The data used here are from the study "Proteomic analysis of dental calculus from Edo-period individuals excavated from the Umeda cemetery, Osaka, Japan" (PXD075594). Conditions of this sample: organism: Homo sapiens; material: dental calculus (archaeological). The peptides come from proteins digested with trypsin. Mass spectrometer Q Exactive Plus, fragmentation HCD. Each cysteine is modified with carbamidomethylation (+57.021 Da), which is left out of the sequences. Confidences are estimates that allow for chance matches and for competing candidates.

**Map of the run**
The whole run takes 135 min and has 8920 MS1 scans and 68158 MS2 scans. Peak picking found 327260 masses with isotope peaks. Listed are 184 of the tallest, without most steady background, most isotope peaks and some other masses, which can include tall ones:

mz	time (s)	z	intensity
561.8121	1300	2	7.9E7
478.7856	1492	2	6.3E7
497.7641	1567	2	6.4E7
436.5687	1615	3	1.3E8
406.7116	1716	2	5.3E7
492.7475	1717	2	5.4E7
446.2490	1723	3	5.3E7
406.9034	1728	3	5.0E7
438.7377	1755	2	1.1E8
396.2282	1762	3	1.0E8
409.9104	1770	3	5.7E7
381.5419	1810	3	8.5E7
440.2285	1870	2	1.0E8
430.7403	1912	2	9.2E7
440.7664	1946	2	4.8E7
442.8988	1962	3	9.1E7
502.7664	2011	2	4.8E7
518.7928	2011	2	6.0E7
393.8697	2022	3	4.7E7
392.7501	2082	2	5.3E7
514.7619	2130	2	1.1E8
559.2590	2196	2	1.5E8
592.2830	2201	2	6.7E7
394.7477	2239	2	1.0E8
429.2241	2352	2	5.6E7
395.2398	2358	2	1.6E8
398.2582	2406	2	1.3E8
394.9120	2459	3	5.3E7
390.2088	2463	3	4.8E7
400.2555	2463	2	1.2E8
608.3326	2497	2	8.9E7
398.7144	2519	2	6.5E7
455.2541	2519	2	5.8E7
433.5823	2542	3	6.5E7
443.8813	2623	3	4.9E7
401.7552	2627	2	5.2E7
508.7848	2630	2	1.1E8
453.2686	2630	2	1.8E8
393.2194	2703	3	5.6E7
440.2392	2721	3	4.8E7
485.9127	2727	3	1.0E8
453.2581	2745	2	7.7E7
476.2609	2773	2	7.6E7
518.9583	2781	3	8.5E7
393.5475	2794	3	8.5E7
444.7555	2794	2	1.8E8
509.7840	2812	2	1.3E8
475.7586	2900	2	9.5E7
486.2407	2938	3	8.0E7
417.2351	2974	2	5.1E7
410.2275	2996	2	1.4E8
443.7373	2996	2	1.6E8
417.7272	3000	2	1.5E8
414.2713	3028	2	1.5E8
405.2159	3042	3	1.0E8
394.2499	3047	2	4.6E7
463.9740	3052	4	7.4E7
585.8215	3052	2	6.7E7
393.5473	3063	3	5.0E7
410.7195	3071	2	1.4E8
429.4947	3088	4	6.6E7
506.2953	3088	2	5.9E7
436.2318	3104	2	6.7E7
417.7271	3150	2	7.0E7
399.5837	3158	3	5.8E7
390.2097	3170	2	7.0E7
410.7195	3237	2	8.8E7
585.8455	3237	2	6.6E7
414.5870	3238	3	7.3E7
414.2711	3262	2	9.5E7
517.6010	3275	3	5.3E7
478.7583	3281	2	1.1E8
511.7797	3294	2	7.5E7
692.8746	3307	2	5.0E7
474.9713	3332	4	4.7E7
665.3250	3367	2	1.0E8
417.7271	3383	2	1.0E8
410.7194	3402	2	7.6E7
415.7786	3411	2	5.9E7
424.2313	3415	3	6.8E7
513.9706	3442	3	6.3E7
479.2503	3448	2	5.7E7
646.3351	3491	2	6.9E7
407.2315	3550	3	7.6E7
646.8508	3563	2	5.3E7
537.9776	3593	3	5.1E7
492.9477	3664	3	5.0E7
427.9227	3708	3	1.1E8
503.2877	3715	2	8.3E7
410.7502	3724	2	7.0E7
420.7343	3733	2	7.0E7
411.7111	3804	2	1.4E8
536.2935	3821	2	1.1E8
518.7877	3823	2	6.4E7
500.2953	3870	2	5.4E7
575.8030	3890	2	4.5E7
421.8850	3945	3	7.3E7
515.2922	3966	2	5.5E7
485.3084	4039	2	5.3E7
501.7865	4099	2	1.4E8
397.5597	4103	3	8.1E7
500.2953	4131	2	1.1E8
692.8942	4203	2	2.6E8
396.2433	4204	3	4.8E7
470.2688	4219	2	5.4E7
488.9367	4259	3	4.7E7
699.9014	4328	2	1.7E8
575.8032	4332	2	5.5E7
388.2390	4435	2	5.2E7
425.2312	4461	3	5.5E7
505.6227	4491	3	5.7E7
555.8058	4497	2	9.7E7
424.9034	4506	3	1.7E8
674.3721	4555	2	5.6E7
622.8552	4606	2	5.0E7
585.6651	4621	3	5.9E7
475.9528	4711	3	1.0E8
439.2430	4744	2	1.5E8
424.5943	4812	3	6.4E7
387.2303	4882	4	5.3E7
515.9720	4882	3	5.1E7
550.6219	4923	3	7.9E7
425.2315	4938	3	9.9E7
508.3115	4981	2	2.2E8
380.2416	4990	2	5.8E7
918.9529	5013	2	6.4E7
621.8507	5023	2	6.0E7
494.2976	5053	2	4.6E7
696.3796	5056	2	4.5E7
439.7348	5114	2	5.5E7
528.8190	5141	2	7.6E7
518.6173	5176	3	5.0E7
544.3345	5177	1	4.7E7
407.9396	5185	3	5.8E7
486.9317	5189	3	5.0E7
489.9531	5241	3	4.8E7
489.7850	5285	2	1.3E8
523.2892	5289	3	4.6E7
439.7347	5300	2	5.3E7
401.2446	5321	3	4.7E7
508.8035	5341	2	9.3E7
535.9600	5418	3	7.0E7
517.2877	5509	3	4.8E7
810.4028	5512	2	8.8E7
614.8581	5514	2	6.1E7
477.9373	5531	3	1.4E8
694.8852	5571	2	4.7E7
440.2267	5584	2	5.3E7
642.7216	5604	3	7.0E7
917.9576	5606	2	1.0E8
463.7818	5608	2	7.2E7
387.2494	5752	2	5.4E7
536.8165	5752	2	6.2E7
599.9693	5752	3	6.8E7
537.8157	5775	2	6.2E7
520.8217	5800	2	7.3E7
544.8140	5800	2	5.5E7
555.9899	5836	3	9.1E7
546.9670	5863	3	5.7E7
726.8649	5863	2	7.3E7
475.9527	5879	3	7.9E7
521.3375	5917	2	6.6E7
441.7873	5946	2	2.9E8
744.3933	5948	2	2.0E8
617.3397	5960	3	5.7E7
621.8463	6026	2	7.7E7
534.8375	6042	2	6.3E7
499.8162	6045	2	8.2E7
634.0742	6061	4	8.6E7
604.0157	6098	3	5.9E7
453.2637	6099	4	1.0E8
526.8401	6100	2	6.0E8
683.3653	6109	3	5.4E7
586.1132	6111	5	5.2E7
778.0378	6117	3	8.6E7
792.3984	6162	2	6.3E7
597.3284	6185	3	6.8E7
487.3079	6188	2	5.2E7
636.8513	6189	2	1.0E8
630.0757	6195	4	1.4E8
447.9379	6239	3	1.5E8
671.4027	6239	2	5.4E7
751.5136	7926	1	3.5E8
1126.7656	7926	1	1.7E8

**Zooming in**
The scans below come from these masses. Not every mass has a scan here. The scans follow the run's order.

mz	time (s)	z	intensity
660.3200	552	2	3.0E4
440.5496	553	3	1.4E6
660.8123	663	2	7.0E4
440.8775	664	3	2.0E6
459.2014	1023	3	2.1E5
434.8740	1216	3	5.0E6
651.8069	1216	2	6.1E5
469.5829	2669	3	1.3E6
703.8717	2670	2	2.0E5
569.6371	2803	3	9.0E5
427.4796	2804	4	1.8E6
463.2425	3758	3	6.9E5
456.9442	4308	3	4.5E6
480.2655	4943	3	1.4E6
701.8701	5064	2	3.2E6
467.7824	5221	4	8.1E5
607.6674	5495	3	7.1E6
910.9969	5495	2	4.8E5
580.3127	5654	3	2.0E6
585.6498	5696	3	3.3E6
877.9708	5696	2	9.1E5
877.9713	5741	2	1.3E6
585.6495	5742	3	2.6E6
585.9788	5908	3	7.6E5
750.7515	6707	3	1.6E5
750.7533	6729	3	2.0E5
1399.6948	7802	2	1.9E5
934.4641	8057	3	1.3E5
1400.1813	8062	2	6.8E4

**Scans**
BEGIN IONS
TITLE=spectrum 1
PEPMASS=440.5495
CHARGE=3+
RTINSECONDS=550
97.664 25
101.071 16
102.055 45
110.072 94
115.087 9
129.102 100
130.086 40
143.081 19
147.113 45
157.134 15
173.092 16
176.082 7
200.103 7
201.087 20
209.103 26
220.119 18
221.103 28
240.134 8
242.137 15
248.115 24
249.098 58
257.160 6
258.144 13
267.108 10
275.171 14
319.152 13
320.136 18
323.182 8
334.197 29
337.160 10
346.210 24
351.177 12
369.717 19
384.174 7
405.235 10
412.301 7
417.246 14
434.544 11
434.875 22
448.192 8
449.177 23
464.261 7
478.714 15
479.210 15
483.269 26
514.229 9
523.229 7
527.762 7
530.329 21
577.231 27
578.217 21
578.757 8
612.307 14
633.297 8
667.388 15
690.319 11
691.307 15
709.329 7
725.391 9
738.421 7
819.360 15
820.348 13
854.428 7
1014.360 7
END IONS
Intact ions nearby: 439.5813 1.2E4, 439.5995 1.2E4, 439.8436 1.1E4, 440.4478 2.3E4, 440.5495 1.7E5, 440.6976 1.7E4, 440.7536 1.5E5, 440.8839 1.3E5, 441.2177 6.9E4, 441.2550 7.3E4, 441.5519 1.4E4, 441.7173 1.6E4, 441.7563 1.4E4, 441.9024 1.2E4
Rank 1: QHAEELEHAQK
Chance of being right: 99%
Ion assignments: 147.11 = y1 +K | 275.17 = y2 +Q | 346.21 = y3 +A | 483.27 = y4 +H | 242.14 = y4²⁺ | 612.31 = y5 +E | 725.39 = y6 +L | 854.43 = y7 +E | 527.76 = y9²⁺ +AE | 337.16 = b3 +QHA | 523.23 = b9²⁺ | 129.10 = y1-H2O | 130.09 = y1-NH3 | 257.16 = y2-H2O | 258.14 = y2-NH3 | 248.12 = b2-H2O | 249.10 = b2-NH3 | 319.15 = b3-H2O | 320.14 = b3-NH3 | 448.19 = b4-H2O | 449.18 = b4-NH3 | 577.23 = b5-H2O | 578.22 = b5-NH3 | 690.32 = b6-H2O | 691.31 = b6-NH3 | 819.36 = b7-H2O | 820.35 = b7-NH3 | 478.71 = b8-H2O²⁺ | 479.21 = b8-NH3²⁺ | 514.23 = b9-H2O²⁺ | 578.76 = b10-NH3²⁺ | 101.07 = a1 | 434.54 = p-H2O³⁺ | 434.88 = p-NH3³⁺ | 173.09 = int. AE-CO | 200.10 = int. AQ | 201.09 = int. AE | 209.10 = int. HA | 267.11 = int. EH | 102.06 = immonium E | 110.07 = immonium H

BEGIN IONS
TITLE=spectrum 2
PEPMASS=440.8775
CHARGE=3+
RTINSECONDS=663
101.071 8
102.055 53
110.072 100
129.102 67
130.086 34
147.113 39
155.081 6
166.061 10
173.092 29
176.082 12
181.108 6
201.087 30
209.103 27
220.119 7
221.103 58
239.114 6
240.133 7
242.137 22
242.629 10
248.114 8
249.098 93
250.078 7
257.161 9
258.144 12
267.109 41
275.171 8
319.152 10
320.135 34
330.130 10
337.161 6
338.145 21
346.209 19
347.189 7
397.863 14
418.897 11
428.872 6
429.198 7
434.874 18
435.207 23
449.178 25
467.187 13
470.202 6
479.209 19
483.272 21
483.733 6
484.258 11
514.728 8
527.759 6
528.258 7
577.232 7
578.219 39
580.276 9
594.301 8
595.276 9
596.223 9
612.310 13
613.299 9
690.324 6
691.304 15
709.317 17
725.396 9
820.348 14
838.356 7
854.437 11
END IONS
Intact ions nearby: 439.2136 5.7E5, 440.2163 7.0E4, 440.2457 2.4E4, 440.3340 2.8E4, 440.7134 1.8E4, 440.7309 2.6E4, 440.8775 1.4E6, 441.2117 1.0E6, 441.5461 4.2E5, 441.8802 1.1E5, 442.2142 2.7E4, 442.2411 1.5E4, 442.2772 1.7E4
Relative to scan 1, the neutral mass is about 0.98 Da heavier. Recurring here: scan 1's y2, y3, y4, y4²⁺, y5, y6, y7 and y9²⁺. Shifted by that mass: that scan's b3 to 338.15.
Rank 1: Q[+0.9840]HAEELEHAQK
Chance of being right: 99%
Ion assignments: 147.11 = y1 +K | 275.17 = y2 +Q | 346.21 = y3 +A | 483.27 = y4 +H | 242.14 = y4²⁺ | 612.31 = y5 +E | 725.40 = y6 +L | 854.44 = y7 +E | 527.76 = y9²⁺ +AE | 397.86 = y10³⁺ +H | 267.11 = b2 +Q[+0.9840]H | 338.15 = b3 +A | 467.19 = b4 +E | 709.32 = b6 +EL | 838.36 = b7 +E | 129.10 = y1-H2O | 130.09 = y1-NH3 | 257.16 = y2-H2O | 258.14 = y2-NH3 | 594.30 = y5-H2O | 483.73 = y8-NH3²⁺ | 249.10 = b2-H2O | 320.14 = b3-H2O | 449.18 = b4-H2O | 578.22 = b5-H2O | 691.30 = b6-H2O | 820.35 = b7-H2O | 479.21 = b8-H2O²⁺ | 514.73 = b9-H2O²⁺ | 102.06 = a1 | 239.11 = a2 | 434.87 = p-H2O³⁺ | 435.21 = p-NH3³⁺ | 173.09 = int. AE-CO | 181.11 = int. HA-CO | 201.09 = int. AE | 209.10 = int. HA | 330.13 = int. AEE | 337.16 = int. HAQ | 101.07 = immonium Q | 110.07 = immonium H | 528.26 = y9²⁺ 13C

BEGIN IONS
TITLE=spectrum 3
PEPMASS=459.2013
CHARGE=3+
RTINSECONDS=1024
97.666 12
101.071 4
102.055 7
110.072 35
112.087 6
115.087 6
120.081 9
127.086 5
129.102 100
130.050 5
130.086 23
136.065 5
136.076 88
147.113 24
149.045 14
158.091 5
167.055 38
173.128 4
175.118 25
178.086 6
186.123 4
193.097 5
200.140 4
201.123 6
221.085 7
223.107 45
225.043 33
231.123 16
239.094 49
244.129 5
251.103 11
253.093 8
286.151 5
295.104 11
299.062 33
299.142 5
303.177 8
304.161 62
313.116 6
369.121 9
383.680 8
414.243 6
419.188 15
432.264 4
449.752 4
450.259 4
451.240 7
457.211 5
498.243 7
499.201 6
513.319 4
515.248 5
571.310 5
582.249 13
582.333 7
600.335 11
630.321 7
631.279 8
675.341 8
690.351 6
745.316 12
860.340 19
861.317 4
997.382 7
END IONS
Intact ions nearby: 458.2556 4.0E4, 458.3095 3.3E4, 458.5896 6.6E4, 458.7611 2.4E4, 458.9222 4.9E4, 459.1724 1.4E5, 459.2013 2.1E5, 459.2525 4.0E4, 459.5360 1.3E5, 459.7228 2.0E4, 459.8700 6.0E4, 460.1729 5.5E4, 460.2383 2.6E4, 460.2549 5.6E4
Rank 1: SYKHN[+0.9840]YYDER
Chance of being right: 99%
Ion assignments: 175.12 = y1 +R | 304.16 = y2 +E | 419.19 = y3 +D | 582.25 = y4 +Y | 745.32 = y5 +Y | 860.34 = y6 +N[+0.9840] | 997.38 = y7 +H | 499.20 = y7²⁺ | 251.10 = b2 +SY | 631.28 = b5 +KHN[+0.9840] | 158.09 = y1-NH3 | 286.15 = y2-H2O | 498.24 = b4-H2O | 223.11 = a2 | 102.06 = immonium E | 110.07 = immonium H | 112.09 = immonium R-NH3 | 136.08 = immonium Y

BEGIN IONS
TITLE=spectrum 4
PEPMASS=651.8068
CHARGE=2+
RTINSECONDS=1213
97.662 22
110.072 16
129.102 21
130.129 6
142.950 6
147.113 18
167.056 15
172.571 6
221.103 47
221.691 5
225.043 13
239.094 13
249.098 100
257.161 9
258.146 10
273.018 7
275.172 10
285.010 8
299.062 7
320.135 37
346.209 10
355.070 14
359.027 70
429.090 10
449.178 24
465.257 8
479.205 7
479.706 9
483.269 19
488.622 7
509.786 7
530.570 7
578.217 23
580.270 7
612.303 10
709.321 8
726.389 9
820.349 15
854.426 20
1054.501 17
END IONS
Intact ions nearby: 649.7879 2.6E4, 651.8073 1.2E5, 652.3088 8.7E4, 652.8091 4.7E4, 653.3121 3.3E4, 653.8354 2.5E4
Relative to scan 1, the neutral mass is about 17.03 Da lighter. Recurring here: that scan's y1, y2, y3, y4, y5 and y7. Moved by the same mass: that scan's b3 to 320.14.
Rank 1: [-17.0265]-QHAEELEHAQK
Chance of being right: 99%
Ion assignments: 147.11 = y1 +K | 275.17 = y2 +Q | 346.21 = y3 +A | 483.27 = y4 +H | 612.30 = y5 +E | 854.43 = y7 +EL | 1054.50 = y9 +AE | 249.10 = b2 +[-17.0265]-QH | 320.14 = b3 +A | 449.18 = b4 +E | 578.22 = b5 +E | 820.35 = b7 +LE | 479.21 = b8²⁺ +H | 129.10 = y1-H2O | 257.16 = y2-H2O | 258.15 = y2-NH3 | 465.26 = y4-H2O | 221.10 = a2 | 110.07 = immonium H | 479.71 = b8²⁺ 13C

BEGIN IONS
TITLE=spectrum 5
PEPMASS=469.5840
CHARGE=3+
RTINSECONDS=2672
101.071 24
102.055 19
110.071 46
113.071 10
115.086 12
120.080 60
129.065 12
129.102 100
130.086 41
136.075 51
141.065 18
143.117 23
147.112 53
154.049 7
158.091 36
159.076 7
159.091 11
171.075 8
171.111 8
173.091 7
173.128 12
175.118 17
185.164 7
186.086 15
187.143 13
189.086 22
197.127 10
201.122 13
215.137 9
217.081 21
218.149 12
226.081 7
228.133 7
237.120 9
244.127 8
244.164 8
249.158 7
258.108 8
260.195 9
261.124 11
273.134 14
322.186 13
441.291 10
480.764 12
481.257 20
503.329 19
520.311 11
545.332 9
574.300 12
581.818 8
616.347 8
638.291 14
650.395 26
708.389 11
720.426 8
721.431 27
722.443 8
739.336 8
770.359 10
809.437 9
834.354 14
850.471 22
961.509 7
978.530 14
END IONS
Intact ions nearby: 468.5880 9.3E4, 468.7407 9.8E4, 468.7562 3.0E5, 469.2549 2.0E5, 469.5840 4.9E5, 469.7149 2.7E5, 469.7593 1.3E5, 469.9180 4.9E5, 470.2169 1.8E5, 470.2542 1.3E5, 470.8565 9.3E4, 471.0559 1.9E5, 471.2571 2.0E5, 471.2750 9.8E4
Rank 1: NASGVQEAFTVRK
Chance of being right: 99%
Ion assignments: 147.11 = y1 +K | 503.33 = y4 +TVR | 650.40 = y5 +F | 721.43 = y6 +A | 850.47 = y7 +E | 978.53 = y8 +Q | 186.09 = b2 +NA | 129.10 = y1-H2O | 130.09 = y1-NH3 | 961.51 = y8-NH3 | 480.76 = y8-H2O²⁺ | 481.26 = y8-NH3²⁺ | 739.34 = b8-H2O | 158.09 = a2 | 244.13 = int. SGV | 101.07 = immonium Q | 102.06 = immonium E | 120.08 = immonium F

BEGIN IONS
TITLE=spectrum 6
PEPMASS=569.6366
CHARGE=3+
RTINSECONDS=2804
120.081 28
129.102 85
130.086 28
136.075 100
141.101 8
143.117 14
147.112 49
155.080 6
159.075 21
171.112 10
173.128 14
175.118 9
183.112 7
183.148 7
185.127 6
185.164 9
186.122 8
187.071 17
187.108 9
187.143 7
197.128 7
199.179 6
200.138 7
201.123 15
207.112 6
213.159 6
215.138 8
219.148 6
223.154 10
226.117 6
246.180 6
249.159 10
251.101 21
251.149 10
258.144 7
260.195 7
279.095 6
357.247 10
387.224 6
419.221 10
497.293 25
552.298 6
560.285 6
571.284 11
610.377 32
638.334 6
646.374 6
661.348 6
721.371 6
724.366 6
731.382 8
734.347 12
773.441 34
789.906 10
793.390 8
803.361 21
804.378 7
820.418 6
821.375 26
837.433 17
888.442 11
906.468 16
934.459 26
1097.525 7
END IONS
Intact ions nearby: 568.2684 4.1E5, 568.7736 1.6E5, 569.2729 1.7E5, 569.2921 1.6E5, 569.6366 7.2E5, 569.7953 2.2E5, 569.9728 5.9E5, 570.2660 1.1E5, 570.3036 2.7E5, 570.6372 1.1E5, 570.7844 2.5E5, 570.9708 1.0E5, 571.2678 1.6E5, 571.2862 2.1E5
Rank 1: ERVGEYSLYIGRHK
Chance of being right: 99%
Ion assignments: 147.11 = y1 +K | 497.29 = y4 +GRH | 610.38 = y5 +I | 773.44 = y6 +Y | 387.22 = y6²⁺ | 571.28 = b5 | 734.35 = b6 +Y | 821.38 = b7 +S | 934.46 = b8 +L | 1097.53 = b9 +Y | 129.10 = y1-H2O | 130.09 = y1-NH3 | 803.36 = b7-H2O | 906.47 = a8 | 143.12 = int. IG-CO | 159.08 = int. GE-CO | 171.11 = int. IG | 173.13 = int. SL-CO | 183.11 = int. SL-H2O | 187.07 = int. GE | 201.12 = int. SL | 251.10 = int. YS | 136.08 = immonium Y

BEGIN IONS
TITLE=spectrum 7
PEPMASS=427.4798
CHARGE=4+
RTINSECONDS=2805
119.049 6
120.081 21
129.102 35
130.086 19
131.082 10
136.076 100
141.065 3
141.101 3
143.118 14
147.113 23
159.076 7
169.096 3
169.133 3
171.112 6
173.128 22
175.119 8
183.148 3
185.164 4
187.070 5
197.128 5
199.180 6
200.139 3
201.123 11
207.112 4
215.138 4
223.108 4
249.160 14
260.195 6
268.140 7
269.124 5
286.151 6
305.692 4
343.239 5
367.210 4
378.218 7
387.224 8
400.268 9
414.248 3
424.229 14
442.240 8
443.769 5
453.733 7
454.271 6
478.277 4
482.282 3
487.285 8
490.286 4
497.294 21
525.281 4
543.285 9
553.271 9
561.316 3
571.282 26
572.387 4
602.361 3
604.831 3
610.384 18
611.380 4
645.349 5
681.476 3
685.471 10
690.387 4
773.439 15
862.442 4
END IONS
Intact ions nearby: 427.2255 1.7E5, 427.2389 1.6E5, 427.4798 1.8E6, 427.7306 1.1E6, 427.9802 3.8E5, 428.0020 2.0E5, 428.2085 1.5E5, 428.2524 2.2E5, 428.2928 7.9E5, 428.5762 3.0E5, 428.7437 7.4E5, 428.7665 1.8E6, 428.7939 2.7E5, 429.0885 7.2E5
Same neutral mass as scan 6, at another charge and at about the same time. The peaks in common include that scan's b5, y1, y4, y6 and y6²⁺.
Rank 1: ERVGEYSLYIGRHK
Chance of being right: 99%
Ion assignments: 147.11 = y1 +K | 497.29 = y4 +GRH | 305.69 = y5²⁺ +I | 773.44 = y6 +Y | 387.22 = y6²⁺ | 443.77 = y7²⁺ +L | 487.29 = y8²⁺ +S | 286.15 = b2 +ER | 442.24 = b4 +VG | 571.28 = b5 +E | 129.10 = y1-H2O | 130.09 = y1-NH3 | 478.28 = y8-H2O²⁺ | 268.14 = b2-H2O | 269.12 = b2-NH3 | 367.21 = b3-H2O | 424.23 = b4-H2O | 553.27 = b5-H2O | 414.25 = a4 | 543.29 = a5 | 143.12 = int. IG-CO | 159.08 = int. GE-CO | 171.11 = int. IG | 173.13 = int. SL-CO | 187.07 = int. GE | 201.12 = int. SL | 136.08 = immonium Y

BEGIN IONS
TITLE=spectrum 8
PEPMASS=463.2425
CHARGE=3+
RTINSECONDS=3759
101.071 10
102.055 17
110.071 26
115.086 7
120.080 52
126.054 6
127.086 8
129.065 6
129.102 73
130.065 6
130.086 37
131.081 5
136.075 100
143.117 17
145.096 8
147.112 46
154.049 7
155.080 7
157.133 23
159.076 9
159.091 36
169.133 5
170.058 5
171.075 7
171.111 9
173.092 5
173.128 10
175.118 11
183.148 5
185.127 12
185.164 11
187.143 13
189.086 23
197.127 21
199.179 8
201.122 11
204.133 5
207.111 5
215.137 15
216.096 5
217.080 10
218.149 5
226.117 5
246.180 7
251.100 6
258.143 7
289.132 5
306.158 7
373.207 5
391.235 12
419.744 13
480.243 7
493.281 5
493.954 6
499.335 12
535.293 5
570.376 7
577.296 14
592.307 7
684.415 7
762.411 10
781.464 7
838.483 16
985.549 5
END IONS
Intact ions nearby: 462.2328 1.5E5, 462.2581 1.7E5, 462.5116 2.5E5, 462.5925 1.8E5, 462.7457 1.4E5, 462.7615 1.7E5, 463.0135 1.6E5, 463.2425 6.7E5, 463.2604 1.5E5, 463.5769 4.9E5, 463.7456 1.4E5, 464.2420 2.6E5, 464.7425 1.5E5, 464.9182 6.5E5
Rank 1: SEWFGPNAPRVK
Chance of being right: 99%
Ion assignments: 147.11 = y1 +K | 246.18 = y2 +V | 499.34 = y4 +PR | 570.38 = y5 +A | 684.42 = y6 +N | 781.46 = y7 +P | 391.24 = y7²⁺ | 838.48 = y8 +G | 419.74 = y8²⁺ | 985.55 = y9 +F | 493.28 = y9²⁺ | 217.08 = b2 +SE | 129.10 = y1-H2O | 130.09 = y1-NH3 | 189.09 = a2 | 102.06 = immonium E | 120.08 = immonium F | 159.09 = immonium W

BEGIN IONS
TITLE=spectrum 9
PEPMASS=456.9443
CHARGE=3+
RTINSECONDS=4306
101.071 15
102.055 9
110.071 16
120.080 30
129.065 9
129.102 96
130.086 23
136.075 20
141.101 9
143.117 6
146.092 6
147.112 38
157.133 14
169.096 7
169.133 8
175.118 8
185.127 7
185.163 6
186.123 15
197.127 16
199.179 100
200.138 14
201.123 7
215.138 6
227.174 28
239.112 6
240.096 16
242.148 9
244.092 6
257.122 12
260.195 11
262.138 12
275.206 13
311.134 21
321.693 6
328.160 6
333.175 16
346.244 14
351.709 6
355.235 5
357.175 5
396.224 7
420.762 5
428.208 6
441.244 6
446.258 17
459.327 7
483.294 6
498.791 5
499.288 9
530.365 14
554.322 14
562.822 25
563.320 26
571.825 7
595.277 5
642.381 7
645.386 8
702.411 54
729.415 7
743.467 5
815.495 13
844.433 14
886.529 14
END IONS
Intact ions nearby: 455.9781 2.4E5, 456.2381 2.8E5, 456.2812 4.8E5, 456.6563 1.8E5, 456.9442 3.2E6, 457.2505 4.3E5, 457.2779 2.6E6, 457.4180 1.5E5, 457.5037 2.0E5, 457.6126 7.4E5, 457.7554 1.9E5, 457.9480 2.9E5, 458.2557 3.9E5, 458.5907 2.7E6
Rank 1: LIQQAIGDALAKK
Chance of being right: 99%
Ion assignments: 147.11 = y1 +K | 275.21 = y2 +K | 346.24 = y3 +A | 459.33 = y4 +L | 530.37 = y5 +A | 645.39 = y6 +D | 702.41 = y7 +G | 351.71 = y7²⁺ | 815.50 = y8 +I | 886.53 = y9 +A | 571.83 = y11²⁺ +QQ | 227.17 = b2 +LI | 355.24 = b3 +Q | 483.29 = b4 +Q | 554.32 = b5 +A | 129.10 = y1-H2O | 130.09 = y1-NH3 | 498.79 = y10-H2O²⁺ | 499.29 = y10-NH3²⁺ | 562.82 = y11-H2O²⁺ | 563.32 = y11-NH3²⁺ | 199.18 = a2 | 157.13 = int. AI-CO | 185.13 = int. AI | 200.14 = int. AK | 242.15 = int. IQ | 244.09 = int. GDA | 257.12 = int. QQ | 328.16 = int. QQA | 357.18 = int. AIGD | 441.24 = int. IQQA | 101.07 = immonium Q

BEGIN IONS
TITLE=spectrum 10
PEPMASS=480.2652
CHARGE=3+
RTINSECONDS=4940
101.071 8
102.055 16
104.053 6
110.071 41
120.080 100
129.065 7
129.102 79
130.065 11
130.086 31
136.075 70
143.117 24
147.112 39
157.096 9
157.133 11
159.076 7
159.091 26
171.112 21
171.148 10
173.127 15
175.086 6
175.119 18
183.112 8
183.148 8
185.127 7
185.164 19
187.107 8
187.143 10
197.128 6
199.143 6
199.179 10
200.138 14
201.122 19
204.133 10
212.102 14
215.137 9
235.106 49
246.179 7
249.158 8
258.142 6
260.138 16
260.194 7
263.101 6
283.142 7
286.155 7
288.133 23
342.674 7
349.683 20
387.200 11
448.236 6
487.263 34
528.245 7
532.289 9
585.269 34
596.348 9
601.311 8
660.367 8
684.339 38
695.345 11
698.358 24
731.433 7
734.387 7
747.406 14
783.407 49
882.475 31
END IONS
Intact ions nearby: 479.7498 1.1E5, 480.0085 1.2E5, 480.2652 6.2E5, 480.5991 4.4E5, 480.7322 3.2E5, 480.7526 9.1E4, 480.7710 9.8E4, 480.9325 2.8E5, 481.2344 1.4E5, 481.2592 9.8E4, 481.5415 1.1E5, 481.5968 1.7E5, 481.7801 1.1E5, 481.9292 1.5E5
Rank 1: LGVTWVVVGHSER
Chance of being right: 99%
Ion assignments: 175.12 = y1 +R | 528.25 = y4 +HSE | 585.27 = y5 +G | 684.34 = y6 +V | 342.67 = y6²⁺ | 783.41 = y7 +V | 882.48 = y8 +V | 171.11 = b2 +LG | 143.12 = a2 | 258.14 = int. GVT | 387.20 = int. VTW | 102.06 = immonium E | 110.07 = immonium H | 159.09 = immonium W

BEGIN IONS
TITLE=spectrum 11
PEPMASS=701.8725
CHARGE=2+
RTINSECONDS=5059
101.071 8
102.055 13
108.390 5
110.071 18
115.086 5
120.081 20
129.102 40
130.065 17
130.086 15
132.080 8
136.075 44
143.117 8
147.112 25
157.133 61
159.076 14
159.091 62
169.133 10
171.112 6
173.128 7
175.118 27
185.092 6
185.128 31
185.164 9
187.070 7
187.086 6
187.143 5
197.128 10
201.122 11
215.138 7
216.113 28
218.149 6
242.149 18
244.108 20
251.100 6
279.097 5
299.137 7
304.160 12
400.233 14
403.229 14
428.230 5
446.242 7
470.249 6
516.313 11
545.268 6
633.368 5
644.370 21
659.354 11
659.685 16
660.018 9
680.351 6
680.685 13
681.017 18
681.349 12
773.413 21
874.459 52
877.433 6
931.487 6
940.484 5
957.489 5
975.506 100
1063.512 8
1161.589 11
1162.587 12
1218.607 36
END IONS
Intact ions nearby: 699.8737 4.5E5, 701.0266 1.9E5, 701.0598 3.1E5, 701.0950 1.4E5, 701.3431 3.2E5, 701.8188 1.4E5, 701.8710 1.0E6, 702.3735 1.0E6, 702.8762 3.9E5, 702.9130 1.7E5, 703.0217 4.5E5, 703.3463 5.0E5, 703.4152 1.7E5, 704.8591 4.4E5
Rank 1: ALGWTTEQIVER
Chance of being right: 99%
Ion assignments: 175.12 = y1 +R | 304.16 = y2 +E | 403.23 = y3 +V | 516.31 = y4 +I | 644.37 = y5 +Q | 773.41 = y6 +E | 874.46 = y7 +T | 975.51 = y8 +T | 1161.59 = y9 +W | 1218.61 = y10 +G | 185.13 = b2 +AL | 242.15 = b3 +G | 428.23 = b4 +W | 957.49 = y8-H2O | 157.13 = a2 | 400.23 = a4 | 143.12 = int. LG-CO | 171.11 = int. LG | 216.11 = int. GW-CO | 244.11 = int. GW | 101.07 = immonium Q | 102.06 = immonium E | 159.09 = immonium W | 1162.59 = y9 13C

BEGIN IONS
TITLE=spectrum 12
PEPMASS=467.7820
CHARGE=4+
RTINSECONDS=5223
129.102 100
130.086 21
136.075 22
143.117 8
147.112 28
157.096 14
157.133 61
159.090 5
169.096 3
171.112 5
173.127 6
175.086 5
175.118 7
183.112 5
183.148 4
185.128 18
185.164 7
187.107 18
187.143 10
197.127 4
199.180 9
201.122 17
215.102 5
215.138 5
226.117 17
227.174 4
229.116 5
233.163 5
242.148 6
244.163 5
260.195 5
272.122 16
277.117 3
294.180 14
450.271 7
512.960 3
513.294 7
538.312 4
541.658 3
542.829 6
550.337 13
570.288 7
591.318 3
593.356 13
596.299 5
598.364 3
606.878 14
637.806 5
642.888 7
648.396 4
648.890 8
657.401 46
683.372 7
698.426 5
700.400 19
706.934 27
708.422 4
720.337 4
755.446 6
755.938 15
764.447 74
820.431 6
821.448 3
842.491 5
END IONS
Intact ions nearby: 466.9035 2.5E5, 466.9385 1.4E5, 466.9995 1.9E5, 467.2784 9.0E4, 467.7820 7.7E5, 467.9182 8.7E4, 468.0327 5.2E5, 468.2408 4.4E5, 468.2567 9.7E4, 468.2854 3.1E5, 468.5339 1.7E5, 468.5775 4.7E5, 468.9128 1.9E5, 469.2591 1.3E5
Rank 1: ALGVDVTLVNRSNRLLK
Chance of being right: 99%
Ion assignments: 147.11 = y1 +K | 260.20 = y2 +L | 187.14 = y3²⁺ +L | 550.34 = y9²⁺ | 606.88 = y10²⁺ +L | 657.40 = y11²⁺ +T | 706.93 = y12²⁺ +V | 764.45 = y13²⁺ +D | 842.49 = y15²⁺ +GV | 185.13 = b2 +AL | 242.15 = b3 +G | 129.10 = y1-H2O | 130.09 = y1-NH3 | 598.36 = y10-NH3²⁺ | 648.40 = y11-H2O²⁺ | 648.89 = y11-NH3²⁺ | 698.43 = y12-NH3²⁺ | 755.45 = y13-H2O²⁺ | 755.94 = y13-NH3²⁺ | 157.13 = a2 | 143.12 = int. LG-CO | 157.10 = int. GV | 171.11 = int. LG | 173.13 = int. VT-CO | 183.11 = int. VT-H2O | 187.11 = int. VD-CO | 197.13 = int. TL-H2O | 199.18 = int. LL-CO | 201.12 = int. VT | 215.10 = int. VD | 215.14 = int. TL | 227.17 = int. LL | 272.12 = int. GVD

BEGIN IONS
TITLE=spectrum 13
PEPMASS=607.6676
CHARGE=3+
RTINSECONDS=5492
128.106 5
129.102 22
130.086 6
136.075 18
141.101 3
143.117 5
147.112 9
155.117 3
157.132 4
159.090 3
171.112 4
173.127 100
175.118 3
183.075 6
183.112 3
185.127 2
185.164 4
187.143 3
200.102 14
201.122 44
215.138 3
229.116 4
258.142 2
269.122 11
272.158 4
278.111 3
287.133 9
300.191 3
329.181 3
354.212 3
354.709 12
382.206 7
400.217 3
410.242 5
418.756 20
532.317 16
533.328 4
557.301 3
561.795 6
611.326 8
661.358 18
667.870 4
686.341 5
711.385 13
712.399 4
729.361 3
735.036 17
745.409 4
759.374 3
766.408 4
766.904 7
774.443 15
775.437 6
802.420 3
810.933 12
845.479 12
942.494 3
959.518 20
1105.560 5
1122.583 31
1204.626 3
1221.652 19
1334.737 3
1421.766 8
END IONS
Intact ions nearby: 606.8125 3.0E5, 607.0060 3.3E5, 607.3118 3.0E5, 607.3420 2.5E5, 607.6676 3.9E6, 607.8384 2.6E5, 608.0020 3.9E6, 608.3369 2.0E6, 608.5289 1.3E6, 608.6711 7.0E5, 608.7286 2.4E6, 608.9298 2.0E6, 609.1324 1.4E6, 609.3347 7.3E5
Rank 1: TVAQSIVYNALEGTRAK
Chance of being right: 99%
Ion assignments: 147.11 = y1 +K | 532.32 = y5 | 661.36 = y6 +E | 774.44 = y7 +L | 845.48 = y8 +A | 959.52 = y9 +N | 1122.58 = y10 +Y | 561.80 = y10²⁺ | 1221.65 = y11 +V | 611.33 = y11²⁺ | 1334.74 = y12 +I | 667.87 = y12²⁺ | 1421.77 = y13 +S | 711.39 = y13²⁺ | 810.93 = y15²⁺ +AQ | 201.12 = b2 +TV | 272.16 = b3 +A | 400.22 = b4 +Q | 802.42 = b15²⁺ | 129.10 = y1-H2O | 130.09 = y1-NH3 | 942.49 = y9-NH3 | 1105.56 = y10-NH3 | 1204.63 = y11-NH3 | 766.41 = y14-H2O²⁺ | 766.90 = y14-NH3²⁺ | 183.11 = b2-H2O | 382.21 = b4-H2O | 173.13 = a2 | 143.12 = int. VA-CO | 157.13 = int. AL-CO | 171.11 = int. VA | 185.13 = int. AL | 200.10 = int. AQ | 269.12 = int. AQS-H2O | 278.11 = int. YN | 287.13 = int. AQS | 300.19 = int. SIV | 329.18 = int. QSI | 136.08 = immonium Y

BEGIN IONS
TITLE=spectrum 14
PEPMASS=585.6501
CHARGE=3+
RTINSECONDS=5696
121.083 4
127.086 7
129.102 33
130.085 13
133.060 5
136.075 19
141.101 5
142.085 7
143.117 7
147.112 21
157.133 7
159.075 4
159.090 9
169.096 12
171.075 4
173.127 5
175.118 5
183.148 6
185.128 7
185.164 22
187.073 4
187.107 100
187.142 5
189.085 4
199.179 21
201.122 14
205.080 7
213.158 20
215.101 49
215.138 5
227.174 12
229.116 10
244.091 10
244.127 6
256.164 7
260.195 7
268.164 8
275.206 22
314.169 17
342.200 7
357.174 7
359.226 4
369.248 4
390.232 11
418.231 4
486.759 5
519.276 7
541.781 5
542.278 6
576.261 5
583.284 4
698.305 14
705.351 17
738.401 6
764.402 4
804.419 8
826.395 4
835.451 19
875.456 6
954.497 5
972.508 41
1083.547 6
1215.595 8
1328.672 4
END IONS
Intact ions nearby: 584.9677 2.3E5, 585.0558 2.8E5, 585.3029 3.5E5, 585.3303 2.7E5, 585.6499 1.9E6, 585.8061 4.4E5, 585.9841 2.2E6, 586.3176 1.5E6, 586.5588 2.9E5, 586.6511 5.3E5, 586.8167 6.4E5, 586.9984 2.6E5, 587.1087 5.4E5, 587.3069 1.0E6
Rank 1: DVVLLDQPAVWEDKK
Chance of being right: 99%
Ion assignments: 147.11 = y1 +K | 275.21 = y2 +K | 390.23 = y3 +D | 519.28 = y4 +E | 705.35 = y5 +W | 804.42 = y6 +V | 875.46 = y7 +A | 972.51 = y8 +P | 486.76 = y8²⁺ | 1215.60 = y10 +DQ | 1328.67 = y11 +L | 215.10 = b2 +DV | 314.17 = b3 +V | 129.10 = y1-H2O | 130.09 = y1-NH3 | 954.50 = y8-H2O | 1083.55 = y9-NH3 | 541.78 = y9-H2O²⁺ | 542.28 = y9-NH3²⁺ | 187.11 = a2 | 141.10 = int. PA-CO | 169.10 = int. PA | 185.16 = int. VL-CO | 199.18 = int. LL-CO | 201.12 = int. LD-CO | 213.16 = int. VL | 227.17 = int. LL | 229.12 = int. LD | 244.09 = int. DQ | 244.13 = int. DK | 268.16 = int. PAV | 342.20 = int. LLD | 357.17 = int. LDQ | 583.28 = int. PAVWE | 698.31 = int. PAVWED | 159.09 = immonium W

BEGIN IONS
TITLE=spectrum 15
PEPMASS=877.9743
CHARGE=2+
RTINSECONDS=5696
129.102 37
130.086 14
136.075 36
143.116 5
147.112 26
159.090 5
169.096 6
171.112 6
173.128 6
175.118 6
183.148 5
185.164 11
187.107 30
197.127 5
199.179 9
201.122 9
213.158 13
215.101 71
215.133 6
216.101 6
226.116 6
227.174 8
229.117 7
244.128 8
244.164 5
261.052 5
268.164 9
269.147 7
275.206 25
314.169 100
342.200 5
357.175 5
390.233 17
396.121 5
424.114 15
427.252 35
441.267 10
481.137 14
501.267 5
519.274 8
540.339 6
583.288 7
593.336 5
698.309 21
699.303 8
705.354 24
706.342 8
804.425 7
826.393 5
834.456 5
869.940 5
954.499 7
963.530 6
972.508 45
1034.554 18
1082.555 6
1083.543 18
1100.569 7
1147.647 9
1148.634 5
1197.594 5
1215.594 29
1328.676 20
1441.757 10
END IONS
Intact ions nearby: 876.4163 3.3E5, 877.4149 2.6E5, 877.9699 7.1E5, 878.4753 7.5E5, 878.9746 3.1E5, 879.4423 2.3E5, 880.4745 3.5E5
The same neutral mass as scan 14, at another charge and at about the same time. Recurring here: scan 14's y2, y3, y4, y5, y6, y8, y10 and y11.
Rank 1: DVVLLDQPAVWEDKK
Chance of being right: 90%
Ion assignments: 147.11 = y1 +K | 275.21 = y2 +K | 390.23 = y3 +D | 519.27 = y4 +E | 705.35 = y5 +W | 804.43 = y6 +V | 972.51 = y8 +PA | 1100.57 = y9 +Q | 1215.59 = y10 +D | 1328.68 = y11 +L | 1441.76 = y12 +L | 215.10 = b2 +DV | 314.17 = b3 +V | 427.25 = b4 +L | 540.34 = b5 +L | 129.10 = y1-H2O | 130.09 = y1-NH3 | 501.27 = y4-H2O | 954.50 = y8-H2O | 1082.56 = y9-H2O | 1083.54 = y9-NH3 | 187.11 = a2 | 143.12 = int. AV-CO | 169.10 = int. PA | 171.11 = int. AV | 185.16 = int. VL-CO | 199.18 = int. LL-CO | 201.12 = int. LD-CO | 213.16 = int. VL | 226.12 = int. QP | 227.17 = int. LL | 229.12 = int. LD | 244.13 = int. DK | 268.16 = int. PAV | 342.20 = int. LLD | 357.18 = int. LDQ | 441.27 = int. VLLD | 583.29 = int. PAVWE | 698.31 = int. PAVWED | 159.09 = immonium W

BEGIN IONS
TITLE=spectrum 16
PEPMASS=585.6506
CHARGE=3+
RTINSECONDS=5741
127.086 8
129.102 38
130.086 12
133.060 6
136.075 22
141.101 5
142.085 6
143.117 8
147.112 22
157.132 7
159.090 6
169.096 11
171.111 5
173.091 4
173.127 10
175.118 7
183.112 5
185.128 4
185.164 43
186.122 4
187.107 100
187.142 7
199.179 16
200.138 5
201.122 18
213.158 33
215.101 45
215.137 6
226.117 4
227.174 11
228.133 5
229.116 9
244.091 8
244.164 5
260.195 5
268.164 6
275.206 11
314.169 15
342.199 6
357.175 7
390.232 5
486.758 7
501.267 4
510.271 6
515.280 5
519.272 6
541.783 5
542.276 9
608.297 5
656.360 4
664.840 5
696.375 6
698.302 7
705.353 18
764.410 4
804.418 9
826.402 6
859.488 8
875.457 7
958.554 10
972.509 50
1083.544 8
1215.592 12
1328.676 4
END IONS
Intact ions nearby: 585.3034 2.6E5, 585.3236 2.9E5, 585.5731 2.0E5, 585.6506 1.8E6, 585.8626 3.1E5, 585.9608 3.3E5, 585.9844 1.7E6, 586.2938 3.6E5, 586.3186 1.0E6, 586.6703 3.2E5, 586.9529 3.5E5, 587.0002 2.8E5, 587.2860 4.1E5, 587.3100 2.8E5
Same precursor as scan 14. Recurring here: that scan's y4, y5, y6, y7, y8, y8²⁺, y10 and y11.
Rank 1: DVVLLDQPAVWEDKK
Chance of being right: 99%
Ion assignments: 147.11 = y1 +K | 275.21 = y2 +K | 390.23 = y3 +D | 519.27 = y4 +E | 705.35 = y5 +W | 804.42 = y6 +V | 875.46 = y7 +A | 972.51 = y8 +P | 486.76 = y8²⁺ | 1215.59 = y10 +DQ | 608.30 = y10²⁺ | 1328.68 = y11 +L | 664.84 = y11²⁺ | 215.10 = b2 +DV | 314.17 = b3 +V | 129.10 = y1-H2O | 130.09 = y1-NH3 | 501.27 = y4-H2O | 1083.54 = y9-NH3 | 541.78 = y9-H2O²⁺ | 542.28 = y9-NH3²⁺ | 187.11 = a2 | 141.10 = int. PA-CO | 143.12 = int. AV-CO | 169.10 = int. PA | 171.11 = int. AV | 185.16 = int. VL-CO | 199.18 = int. LL-CO | 201.12 = int. LD-CO | 213.16 = int. VL | 226.12 = int. QP | 227.17 = int. LL | 229.12 = int. LD | 244.09 = int. DQ | 268.16 = int. PAV | 342.20 = int. LLD | 357.18 = int. LDQ | 159.09 = immonium W

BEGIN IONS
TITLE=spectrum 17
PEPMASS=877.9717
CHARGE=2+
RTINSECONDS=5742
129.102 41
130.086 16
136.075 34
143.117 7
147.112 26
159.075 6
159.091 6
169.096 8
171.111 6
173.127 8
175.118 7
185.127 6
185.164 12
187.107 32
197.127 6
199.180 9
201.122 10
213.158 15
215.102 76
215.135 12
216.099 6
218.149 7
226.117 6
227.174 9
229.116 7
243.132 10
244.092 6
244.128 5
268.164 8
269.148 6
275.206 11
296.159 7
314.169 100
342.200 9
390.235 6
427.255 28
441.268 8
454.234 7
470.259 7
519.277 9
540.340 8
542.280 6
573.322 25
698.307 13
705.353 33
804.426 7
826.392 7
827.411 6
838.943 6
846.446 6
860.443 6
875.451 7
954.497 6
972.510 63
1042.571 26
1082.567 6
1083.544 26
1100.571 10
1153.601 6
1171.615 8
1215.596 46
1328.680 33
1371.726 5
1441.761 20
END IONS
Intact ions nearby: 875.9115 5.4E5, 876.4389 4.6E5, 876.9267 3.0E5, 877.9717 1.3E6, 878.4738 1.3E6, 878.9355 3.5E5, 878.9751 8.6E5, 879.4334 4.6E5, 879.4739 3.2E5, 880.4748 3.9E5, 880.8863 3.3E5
Same neutral mass as scan 14, in a different charge state. The peaks in common include that scan's y3, y4, y5, y6, y7, y8, y10 and y11.
Rank 1: DVVLLDQPAVWEDKK
Chance of being right: 99%
Ion assignments: 147.11 = y1 +K | 275.21 = y2 +K | 390.24 = y3 +D | 519.28 = y4 +E | 705.35 = y5 +W | 804.43 = y6 +V | 875.45 = y7 +A | 972.51 = y8 +P | 1100.57 = y9 +Q | 1215.60 = y10 +D | 1328.68 = y11 +L | 1441.76 = y12 +L | 215.10 = b2 +DV | 314.17 = b3 +V | 427.26 = b4 +L | 540.34 = b5 +L | 129.10 = y1-H2O | 130.09 = y1-NH3 | 954.50 = y8-H2O | 1082.57 = y9-H2O | 1083.54 = y9-NH3 | 542.28 = y9-NH3²⁺ | 296.16 = b3-H2O | 187.11 = a2 | 143.12 = int. AV-CO | 169.10 = int. PA | 171.11 = int. AV | 185.16 = int. VL-CO | 199.18 = int. LL-CO | 201.12 = int. LD-CO | 213.16 = int. VL | 226.12 = int. QP | 227.17 = int. LL | 229.12 = int. LD | 244.09 = int. DQ | 244.13 = int. DK | 268.16 = int. PAV | 342.20 = int. LLD | 441.27 = int. VLLD | 470.26 = int. LLDQ | 698.31 = int. PAVWED | 159.09 = immonium W

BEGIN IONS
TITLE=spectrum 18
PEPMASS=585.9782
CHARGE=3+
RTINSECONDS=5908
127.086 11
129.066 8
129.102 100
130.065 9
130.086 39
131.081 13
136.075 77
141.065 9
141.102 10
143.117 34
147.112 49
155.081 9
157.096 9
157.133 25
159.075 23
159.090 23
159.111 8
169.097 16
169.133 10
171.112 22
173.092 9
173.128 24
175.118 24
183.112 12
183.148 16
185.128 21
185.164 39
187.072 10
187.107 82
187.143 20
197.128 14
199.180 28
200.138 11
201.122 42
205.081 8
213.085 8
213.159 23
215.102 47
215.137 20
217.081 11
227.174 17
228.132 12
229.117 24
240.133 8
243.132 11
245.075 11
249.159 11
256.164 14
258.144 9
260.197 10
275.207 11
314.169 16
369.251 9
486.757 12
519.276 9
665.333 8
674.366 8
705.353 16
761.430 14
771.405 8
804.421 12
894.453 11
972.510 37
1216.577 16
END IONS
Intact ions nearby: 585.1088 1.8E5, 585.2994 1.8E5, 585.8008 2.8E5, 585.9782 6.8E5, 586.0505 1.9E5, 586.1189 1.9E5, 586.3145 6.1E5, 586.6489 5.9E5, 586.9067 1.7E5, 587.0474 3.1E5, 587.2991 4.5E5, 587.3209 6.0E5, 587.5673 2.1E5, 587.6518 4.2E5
Relative to scan 15, this peptide measures about 0.98 Da heavier. Shared peaks include that scan's b2, b3, y1, y2, y4, y5, y6 and y8. Shifted by that mass: that scan's y10 to 1216.58.
Rank 1: DVVLLDQ[+0.9840]PAVWEDKK
Chance of being right: 95%
Ion assignments: 147.11 = y1 +K | 275.21 = y2 +K | 519.28 = y4 +ED | 705.35 = y5 +W | 804.42 = y6 +V | 972.51 = y8 +PA | 486.76 = y8²⁺ | 1216.58 = y10 +DQ[+0.9840] | 665.33 = y11²⁺ +L | 771.41 = y13²⁺ +VL | 215.10 = b2 +DV | 314.17 = b3 +V | 129.10 = y1-H2O | 130.09 = y1-NH3 | 187.11 = a2 | 159.09 = immonium W

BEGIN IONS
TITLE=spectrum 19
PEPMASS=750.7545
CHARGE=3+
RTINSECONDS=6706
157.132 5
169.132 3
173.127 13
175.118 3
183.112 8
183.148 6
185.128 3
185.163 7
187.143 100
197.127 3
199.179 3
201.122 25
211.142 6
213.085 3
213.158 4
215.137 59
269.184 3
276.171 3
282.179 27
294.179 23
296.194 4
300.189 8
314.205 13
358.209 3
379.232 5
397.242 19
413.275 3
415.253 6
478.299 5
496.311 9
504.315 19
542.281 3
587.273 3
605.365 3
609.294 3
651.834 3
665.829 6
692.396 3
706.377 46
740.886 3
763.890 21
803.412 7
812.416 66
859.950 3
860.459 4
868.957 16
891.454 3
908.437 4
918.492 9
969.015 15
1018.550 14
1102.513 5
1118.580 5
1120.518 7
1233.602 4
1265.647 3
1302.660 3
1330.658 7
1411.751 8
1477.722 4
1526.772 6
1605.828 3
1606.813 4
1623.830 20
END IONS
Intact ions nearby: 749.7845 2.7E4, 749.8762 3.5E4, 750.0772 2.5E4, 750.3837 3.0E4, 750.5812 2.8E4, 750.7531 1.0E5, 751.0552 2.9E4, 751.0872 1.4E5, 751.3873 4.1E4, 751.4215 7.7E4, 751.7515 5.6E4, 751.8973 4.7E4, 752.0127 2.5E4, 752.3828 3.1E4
Rank 1: TIVTVLPDTGERYLSTPLFK
Chance of being right: 99%
Ion assignments: 294.18 = y2 +FK | 504.32 = y4 +PL | 605.37 = y5 +T | 692.40 = y6 +S | 1411.75 = y12 | 706.38 = y12²⁺ | 1526.77 = y13 +D | 763.89 = y13²⁺ | 1623.83 = y14 +P | 812.42 = y14²⁺ | 868.96 = y15²⁺ +L | 918.49 = y16²⁺ +V | 969.02 = y17²⁺ +T | 1018.55 = y18²⁺ +V | 215.14 = b2 +TI | 314.21 = b3 +V | 415.25 = b4 +T | 276.17 = y2-H2O | 1605.83 = y14-H2O | 1606.81 = y14-NH3 | 803.41 = y14-H2O²⁺ | 859.95 = y15-H2O²⁺ | 197.13 = b2-H2O | 296.19 = b3-H2O | 397.24 = b4-H2O | 496.31 = b5-H2O | 187.14 = a2 | 173.13 = int. VT-CO | 183.11 = int. VT-H2O | 183.15 = int. LP-CO | 185.16 = int. IV-CO | 201.12 = int. VT | 211.14 = int. LP | 213.09 = int. PD | 213.16 = int. IV | 282.18 = int. VTV-H2O | 300.19 = int. VTV | 358.21 = int. PLF | 413.28 = int. IVTV | 860.46 = y15-H2O²⁺ 13C

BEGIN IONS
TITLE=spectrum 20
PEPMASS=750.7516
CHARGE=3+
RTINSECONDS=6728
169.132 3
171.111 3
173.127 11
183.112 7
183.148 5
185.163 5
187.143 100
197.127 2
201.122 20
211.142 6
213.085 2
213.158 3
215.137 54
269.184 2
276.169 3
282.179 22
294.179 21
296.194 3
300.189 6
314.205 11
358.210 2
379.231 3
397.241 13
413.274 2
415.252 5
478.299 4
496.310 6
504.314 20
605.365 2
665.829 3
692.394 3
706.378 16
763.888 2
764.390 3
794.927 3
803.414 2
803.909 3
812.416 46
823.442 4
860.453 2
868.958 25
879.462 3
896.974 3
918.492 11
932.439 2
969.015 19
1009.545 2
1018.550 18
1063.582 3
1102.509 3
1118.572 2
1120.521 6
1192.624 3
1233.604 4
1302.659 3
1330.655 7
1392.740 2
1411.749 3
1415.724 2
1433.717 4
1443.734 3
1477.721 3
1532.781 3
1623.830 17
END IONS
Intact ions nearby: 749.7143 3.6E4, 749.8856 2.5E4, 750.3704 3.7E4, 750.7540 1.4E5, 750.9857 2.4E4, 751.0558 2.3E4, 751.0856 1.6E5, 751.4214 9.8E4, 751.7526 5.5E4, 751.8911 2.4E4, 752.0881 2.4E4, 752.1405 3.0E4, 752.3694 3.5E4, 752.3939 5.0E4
The same precursor as scan 19 and at about the same time. Shared peaks include scan 19's y12²⁺, y13²⁺, y14, y14²⁺, y15²⁺, y16²⁺, y17²⁺ and y18²⁺.
Rank 1: TIVTVLPDTGERYLSTPLFK
Chance of being right: 99%
Ion assignments: 294.18 = y2 +FK | 504.31 = y4 +PL | 605.37 = y5 +T | 692.39 = y6 +S | 1411.75 = y12 | 706.38 = y12²⁺ | 763.89 = y13²⁺ +D | 1623.83 = y14 +P | 812.42 = y14²⁺ | 868.96 = y15²⁺ +L | 918.49 = y16²⁺ +V | 969.02 = y17²⁺ +T | 1018.55 = y18²⁺ +V | 215.14 = b2 +TI | 314.21 = b3 +V | 415.25 = b4 +T | 823.44 = b15²⁺ | 276.17 = y2-H2O | 803.41 = y14-H2O²⁺ | 803.91 = y14-NH3²⁺ | 860.45 = y15-NH3²⁺ | 1009.55 = y18-H2O²⁺ | 197.13 = b2-H2O | 296.19 = b3-H2O | 397.24 = b4-H2O | 496.31 = b5-H2O | 187.14 = a2 | 173.13 = int. VT-CO | 183.11 = int. VT-H2O | 183.15 = int. LP-CO | 185.16 = int. IV-CO | 201.12 = int. VT | 211.14 = int. LP | 213.09 = int. PD | 213.16 = int. IV | 282.18 = int. VTV-H2O | 300.19 = int. VTV | 358.21 = int. PLF | 413.27 = int. IVTV | 764.39 = y13²⁺ 13C

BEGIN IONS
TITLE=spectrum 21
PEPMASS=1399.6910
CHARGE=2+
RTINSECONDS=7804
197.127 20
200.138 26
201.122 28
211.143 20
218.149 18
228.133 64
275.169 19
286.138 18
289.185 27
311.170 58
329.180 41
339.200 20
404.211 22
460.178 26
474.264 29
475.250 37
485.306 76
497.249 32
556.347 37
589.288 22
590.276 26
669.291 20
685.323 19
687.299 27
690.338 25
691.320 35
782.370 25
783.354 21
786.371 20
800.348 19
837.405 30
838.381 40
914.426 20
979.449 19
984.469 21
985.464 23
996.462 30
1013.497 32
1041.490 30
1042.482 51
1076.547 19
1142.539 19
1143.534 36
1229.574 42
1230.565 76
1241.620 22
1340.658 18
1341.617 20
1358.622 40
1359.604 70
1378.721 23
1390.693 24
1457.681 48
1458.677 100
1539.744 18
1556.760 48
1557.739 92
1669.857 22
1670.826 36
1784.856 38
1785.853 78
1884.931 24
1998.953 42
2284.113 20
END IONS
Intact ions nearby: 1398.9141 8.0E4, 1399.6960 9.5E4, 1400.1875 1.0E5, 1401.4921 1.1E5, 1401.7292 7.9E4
Rank 1: NLTWGDLDVDIVVESTGFFTDANAAK
Chance of being right: 90%
Ion assignments: 218.15 = y2 +AK | 289.19 = y3 +A | 474.26 = y5 +AN | 589.29 = y6 +D | 690.34 = y7 +T | 837.41 = y8 +F | 984.47 = y9 +F | 1041.49 = y10 +G | 1142.54 = y11 +T | 1229.57 = y12 +S | 1358.62 = y13 +E | 1457.68 = y14 +V | 1556.76 = y15 +V | 1784.86 = y17 +DI | 1998.95 = y19 +DV | 228.13 = b2 +NL | 329.18 = b3 +T | 687.30 = b6 +WGD | 201.12 = y2-NH3 | 311.17 = b3-H2O | 497.25 = b4-H2O | 669.29 = b6-H2O | 782.37 = b7-H2O | 783.35 = b7-NH3 | 996.46 = b9-H2O | 200.14 = a2 | 286.14 = int. GDL | 460.18 = int. TWGD | 1785.85 = y17 13C

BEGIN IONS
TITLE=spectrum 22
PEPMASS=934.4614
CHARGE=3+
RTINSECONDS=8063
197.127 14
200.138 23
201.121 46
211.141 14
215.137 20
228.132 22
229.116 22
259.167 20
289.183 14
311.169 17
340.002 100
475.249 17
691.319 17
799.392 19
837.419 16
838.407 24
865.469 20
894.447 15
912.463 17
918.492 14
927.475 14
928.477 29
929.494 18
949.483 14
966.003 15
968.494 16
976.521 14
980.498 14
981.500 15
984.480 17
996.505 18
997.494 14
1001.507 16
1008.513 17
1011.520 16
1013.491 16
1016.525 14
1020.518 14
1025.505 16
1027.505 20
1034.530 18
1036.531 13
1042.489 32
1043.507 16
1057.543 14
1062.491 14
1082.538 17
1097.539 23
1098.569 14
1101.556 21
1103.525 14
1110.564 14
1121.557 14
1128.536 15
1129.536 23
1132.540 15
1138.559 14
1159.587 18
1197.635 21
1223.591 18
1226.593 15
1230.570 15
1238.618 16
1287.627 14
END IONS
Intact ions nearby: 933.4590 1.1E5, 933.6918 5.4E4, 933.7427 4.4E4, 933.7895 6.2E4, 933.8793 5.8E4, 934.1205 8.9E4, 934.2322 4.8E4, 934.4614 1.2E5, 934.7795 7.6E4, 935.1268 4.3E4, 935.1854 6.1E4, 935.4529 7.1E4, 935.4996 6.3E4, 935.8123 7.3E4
Rank 1: NLTWGDLDVDIVVESTGFFTDAN[+0.9840]AAK picked at isotope +2
Chance of being right: 50%
Ion assignments: 289.18 = y3 +AAK | 475.25 = y5 +AN[+0.9840] | 691.32 = y7 +TD | 838.41 = y8 +F | 1042.49 = y10 +GF | 1230.57 = y12 +ST | 228.13 = b2 +NL | 1129.54 = b10 | 201.12 = y2-NH3 | 311.17 = b3-H2O | 200.14 = a2

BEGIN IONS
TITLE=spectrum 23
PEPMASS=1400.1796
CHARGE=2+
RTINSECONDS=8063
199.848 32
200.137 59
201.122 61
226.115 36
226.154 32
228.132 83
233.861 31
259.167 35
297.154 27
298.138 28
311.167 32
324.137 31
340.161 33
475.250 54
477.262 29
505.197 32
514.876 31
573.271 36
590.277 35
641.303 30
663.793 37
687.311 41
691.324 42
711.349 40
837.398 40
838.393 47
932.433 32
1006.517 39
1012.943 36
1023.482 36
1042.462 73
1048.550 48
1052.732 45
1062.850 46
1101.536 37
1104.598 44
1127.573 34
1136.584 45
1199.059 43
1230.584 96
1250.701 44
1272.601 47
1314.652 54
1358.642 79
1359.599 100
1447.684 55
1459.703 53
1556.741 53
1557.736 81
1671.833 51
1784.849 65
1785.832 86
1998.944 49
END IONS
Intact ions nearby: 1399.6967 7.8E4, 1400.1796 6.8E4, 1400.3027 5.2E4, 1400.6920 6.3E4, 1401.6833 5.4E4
Compared with scan 21, the neutral mass is about 0.98 Da heavier. The peaks in common include that scan's b2 and b6. Moved by the same mass: that scan's y5 to 475.25, y6 to 590.28, y7 to 691.32, y8 to 838.39, y13 to 1359.60.
Rank 1: NLTWGDLDVDIVVESTGFFTDAN[+0.9840]AAK
Chance of being right: 90%
Ion assignments: 475.25 = y5 | 590.28 = y6 +D | 691.32 = y7 +T | 838.39 = y8 +F | 1359.60 = y13 | 1557.74 = y15 +VV | 1785.83 = y17 +DI | 228.13 = b2 +NL | 687.31 = b6 | 201.12 = y2-NH3 | 311.17 = b3-H2O | 200.14 = a2

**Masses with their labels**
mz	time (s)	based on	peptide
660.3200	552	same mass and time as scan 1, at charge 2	QHAEELEHAQK
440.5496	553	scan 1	QHAEELEHAQK
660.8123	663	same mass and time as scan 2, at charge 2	Q[+0.9840]HAEELEHAQK
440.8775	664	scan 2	Q[+0.9840]HAEELEHAQK
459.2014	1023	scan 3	SYKHN[+0.9840]YYDER
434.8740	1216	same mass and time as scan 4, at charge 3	[-17.0265]-QHAEELEHAQK
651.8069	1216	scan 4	[-17.0265]-QHAEELEHAQK
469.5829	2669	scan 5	NASGVQEAFTVRK
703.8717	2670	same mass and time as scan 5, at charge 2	NASGVQEAFTVRK
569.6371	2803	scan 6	ERVGEYSLYIGRHK
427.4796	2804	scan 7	ERVGEYSLYIGRHK
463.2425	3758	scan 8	SEWFGPNAPRVK
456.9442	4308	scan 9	LIQQAIGDALAKK
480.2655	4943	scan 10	LGVTWVVVGHSER
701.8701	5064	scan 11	ALGWTTEQIVER
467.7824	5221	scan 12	ALGVDVTLVNRSNRLLK
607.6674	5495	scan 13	TVAQSIVYNALEGTRAK
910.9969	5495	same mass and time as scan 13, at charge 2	TVAQSIVYNALEGTRAK
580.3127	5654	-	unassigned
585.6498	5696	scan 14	DVVLLDQPAVWEDKK
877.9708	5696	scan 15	DVVLLDQPAVWEDKK
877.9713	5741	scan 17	DVVLLDQPAVWEDKK
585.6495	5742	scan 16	DVVLLDQPAVWEDKK
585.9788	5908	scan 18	DVVLLDQ[+0.9840]PAVWEDKK
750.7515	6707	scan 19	TIVTVLPDTGERYLSTPLFK
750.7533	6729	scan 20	TIVTVLPDTGERYLSTPLFK
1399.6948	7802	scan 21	NLTWGDLDVDIVVESTGFFTDANAAK
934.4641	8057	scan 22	NLTWGDLDVDIVVESTGFFTDAN[+0.9840]AAK picked at isotope +2 (uncertain)
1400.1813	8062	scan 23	NLTWGDLDVDIVVESTGFFTDAN[+0.9840]AAK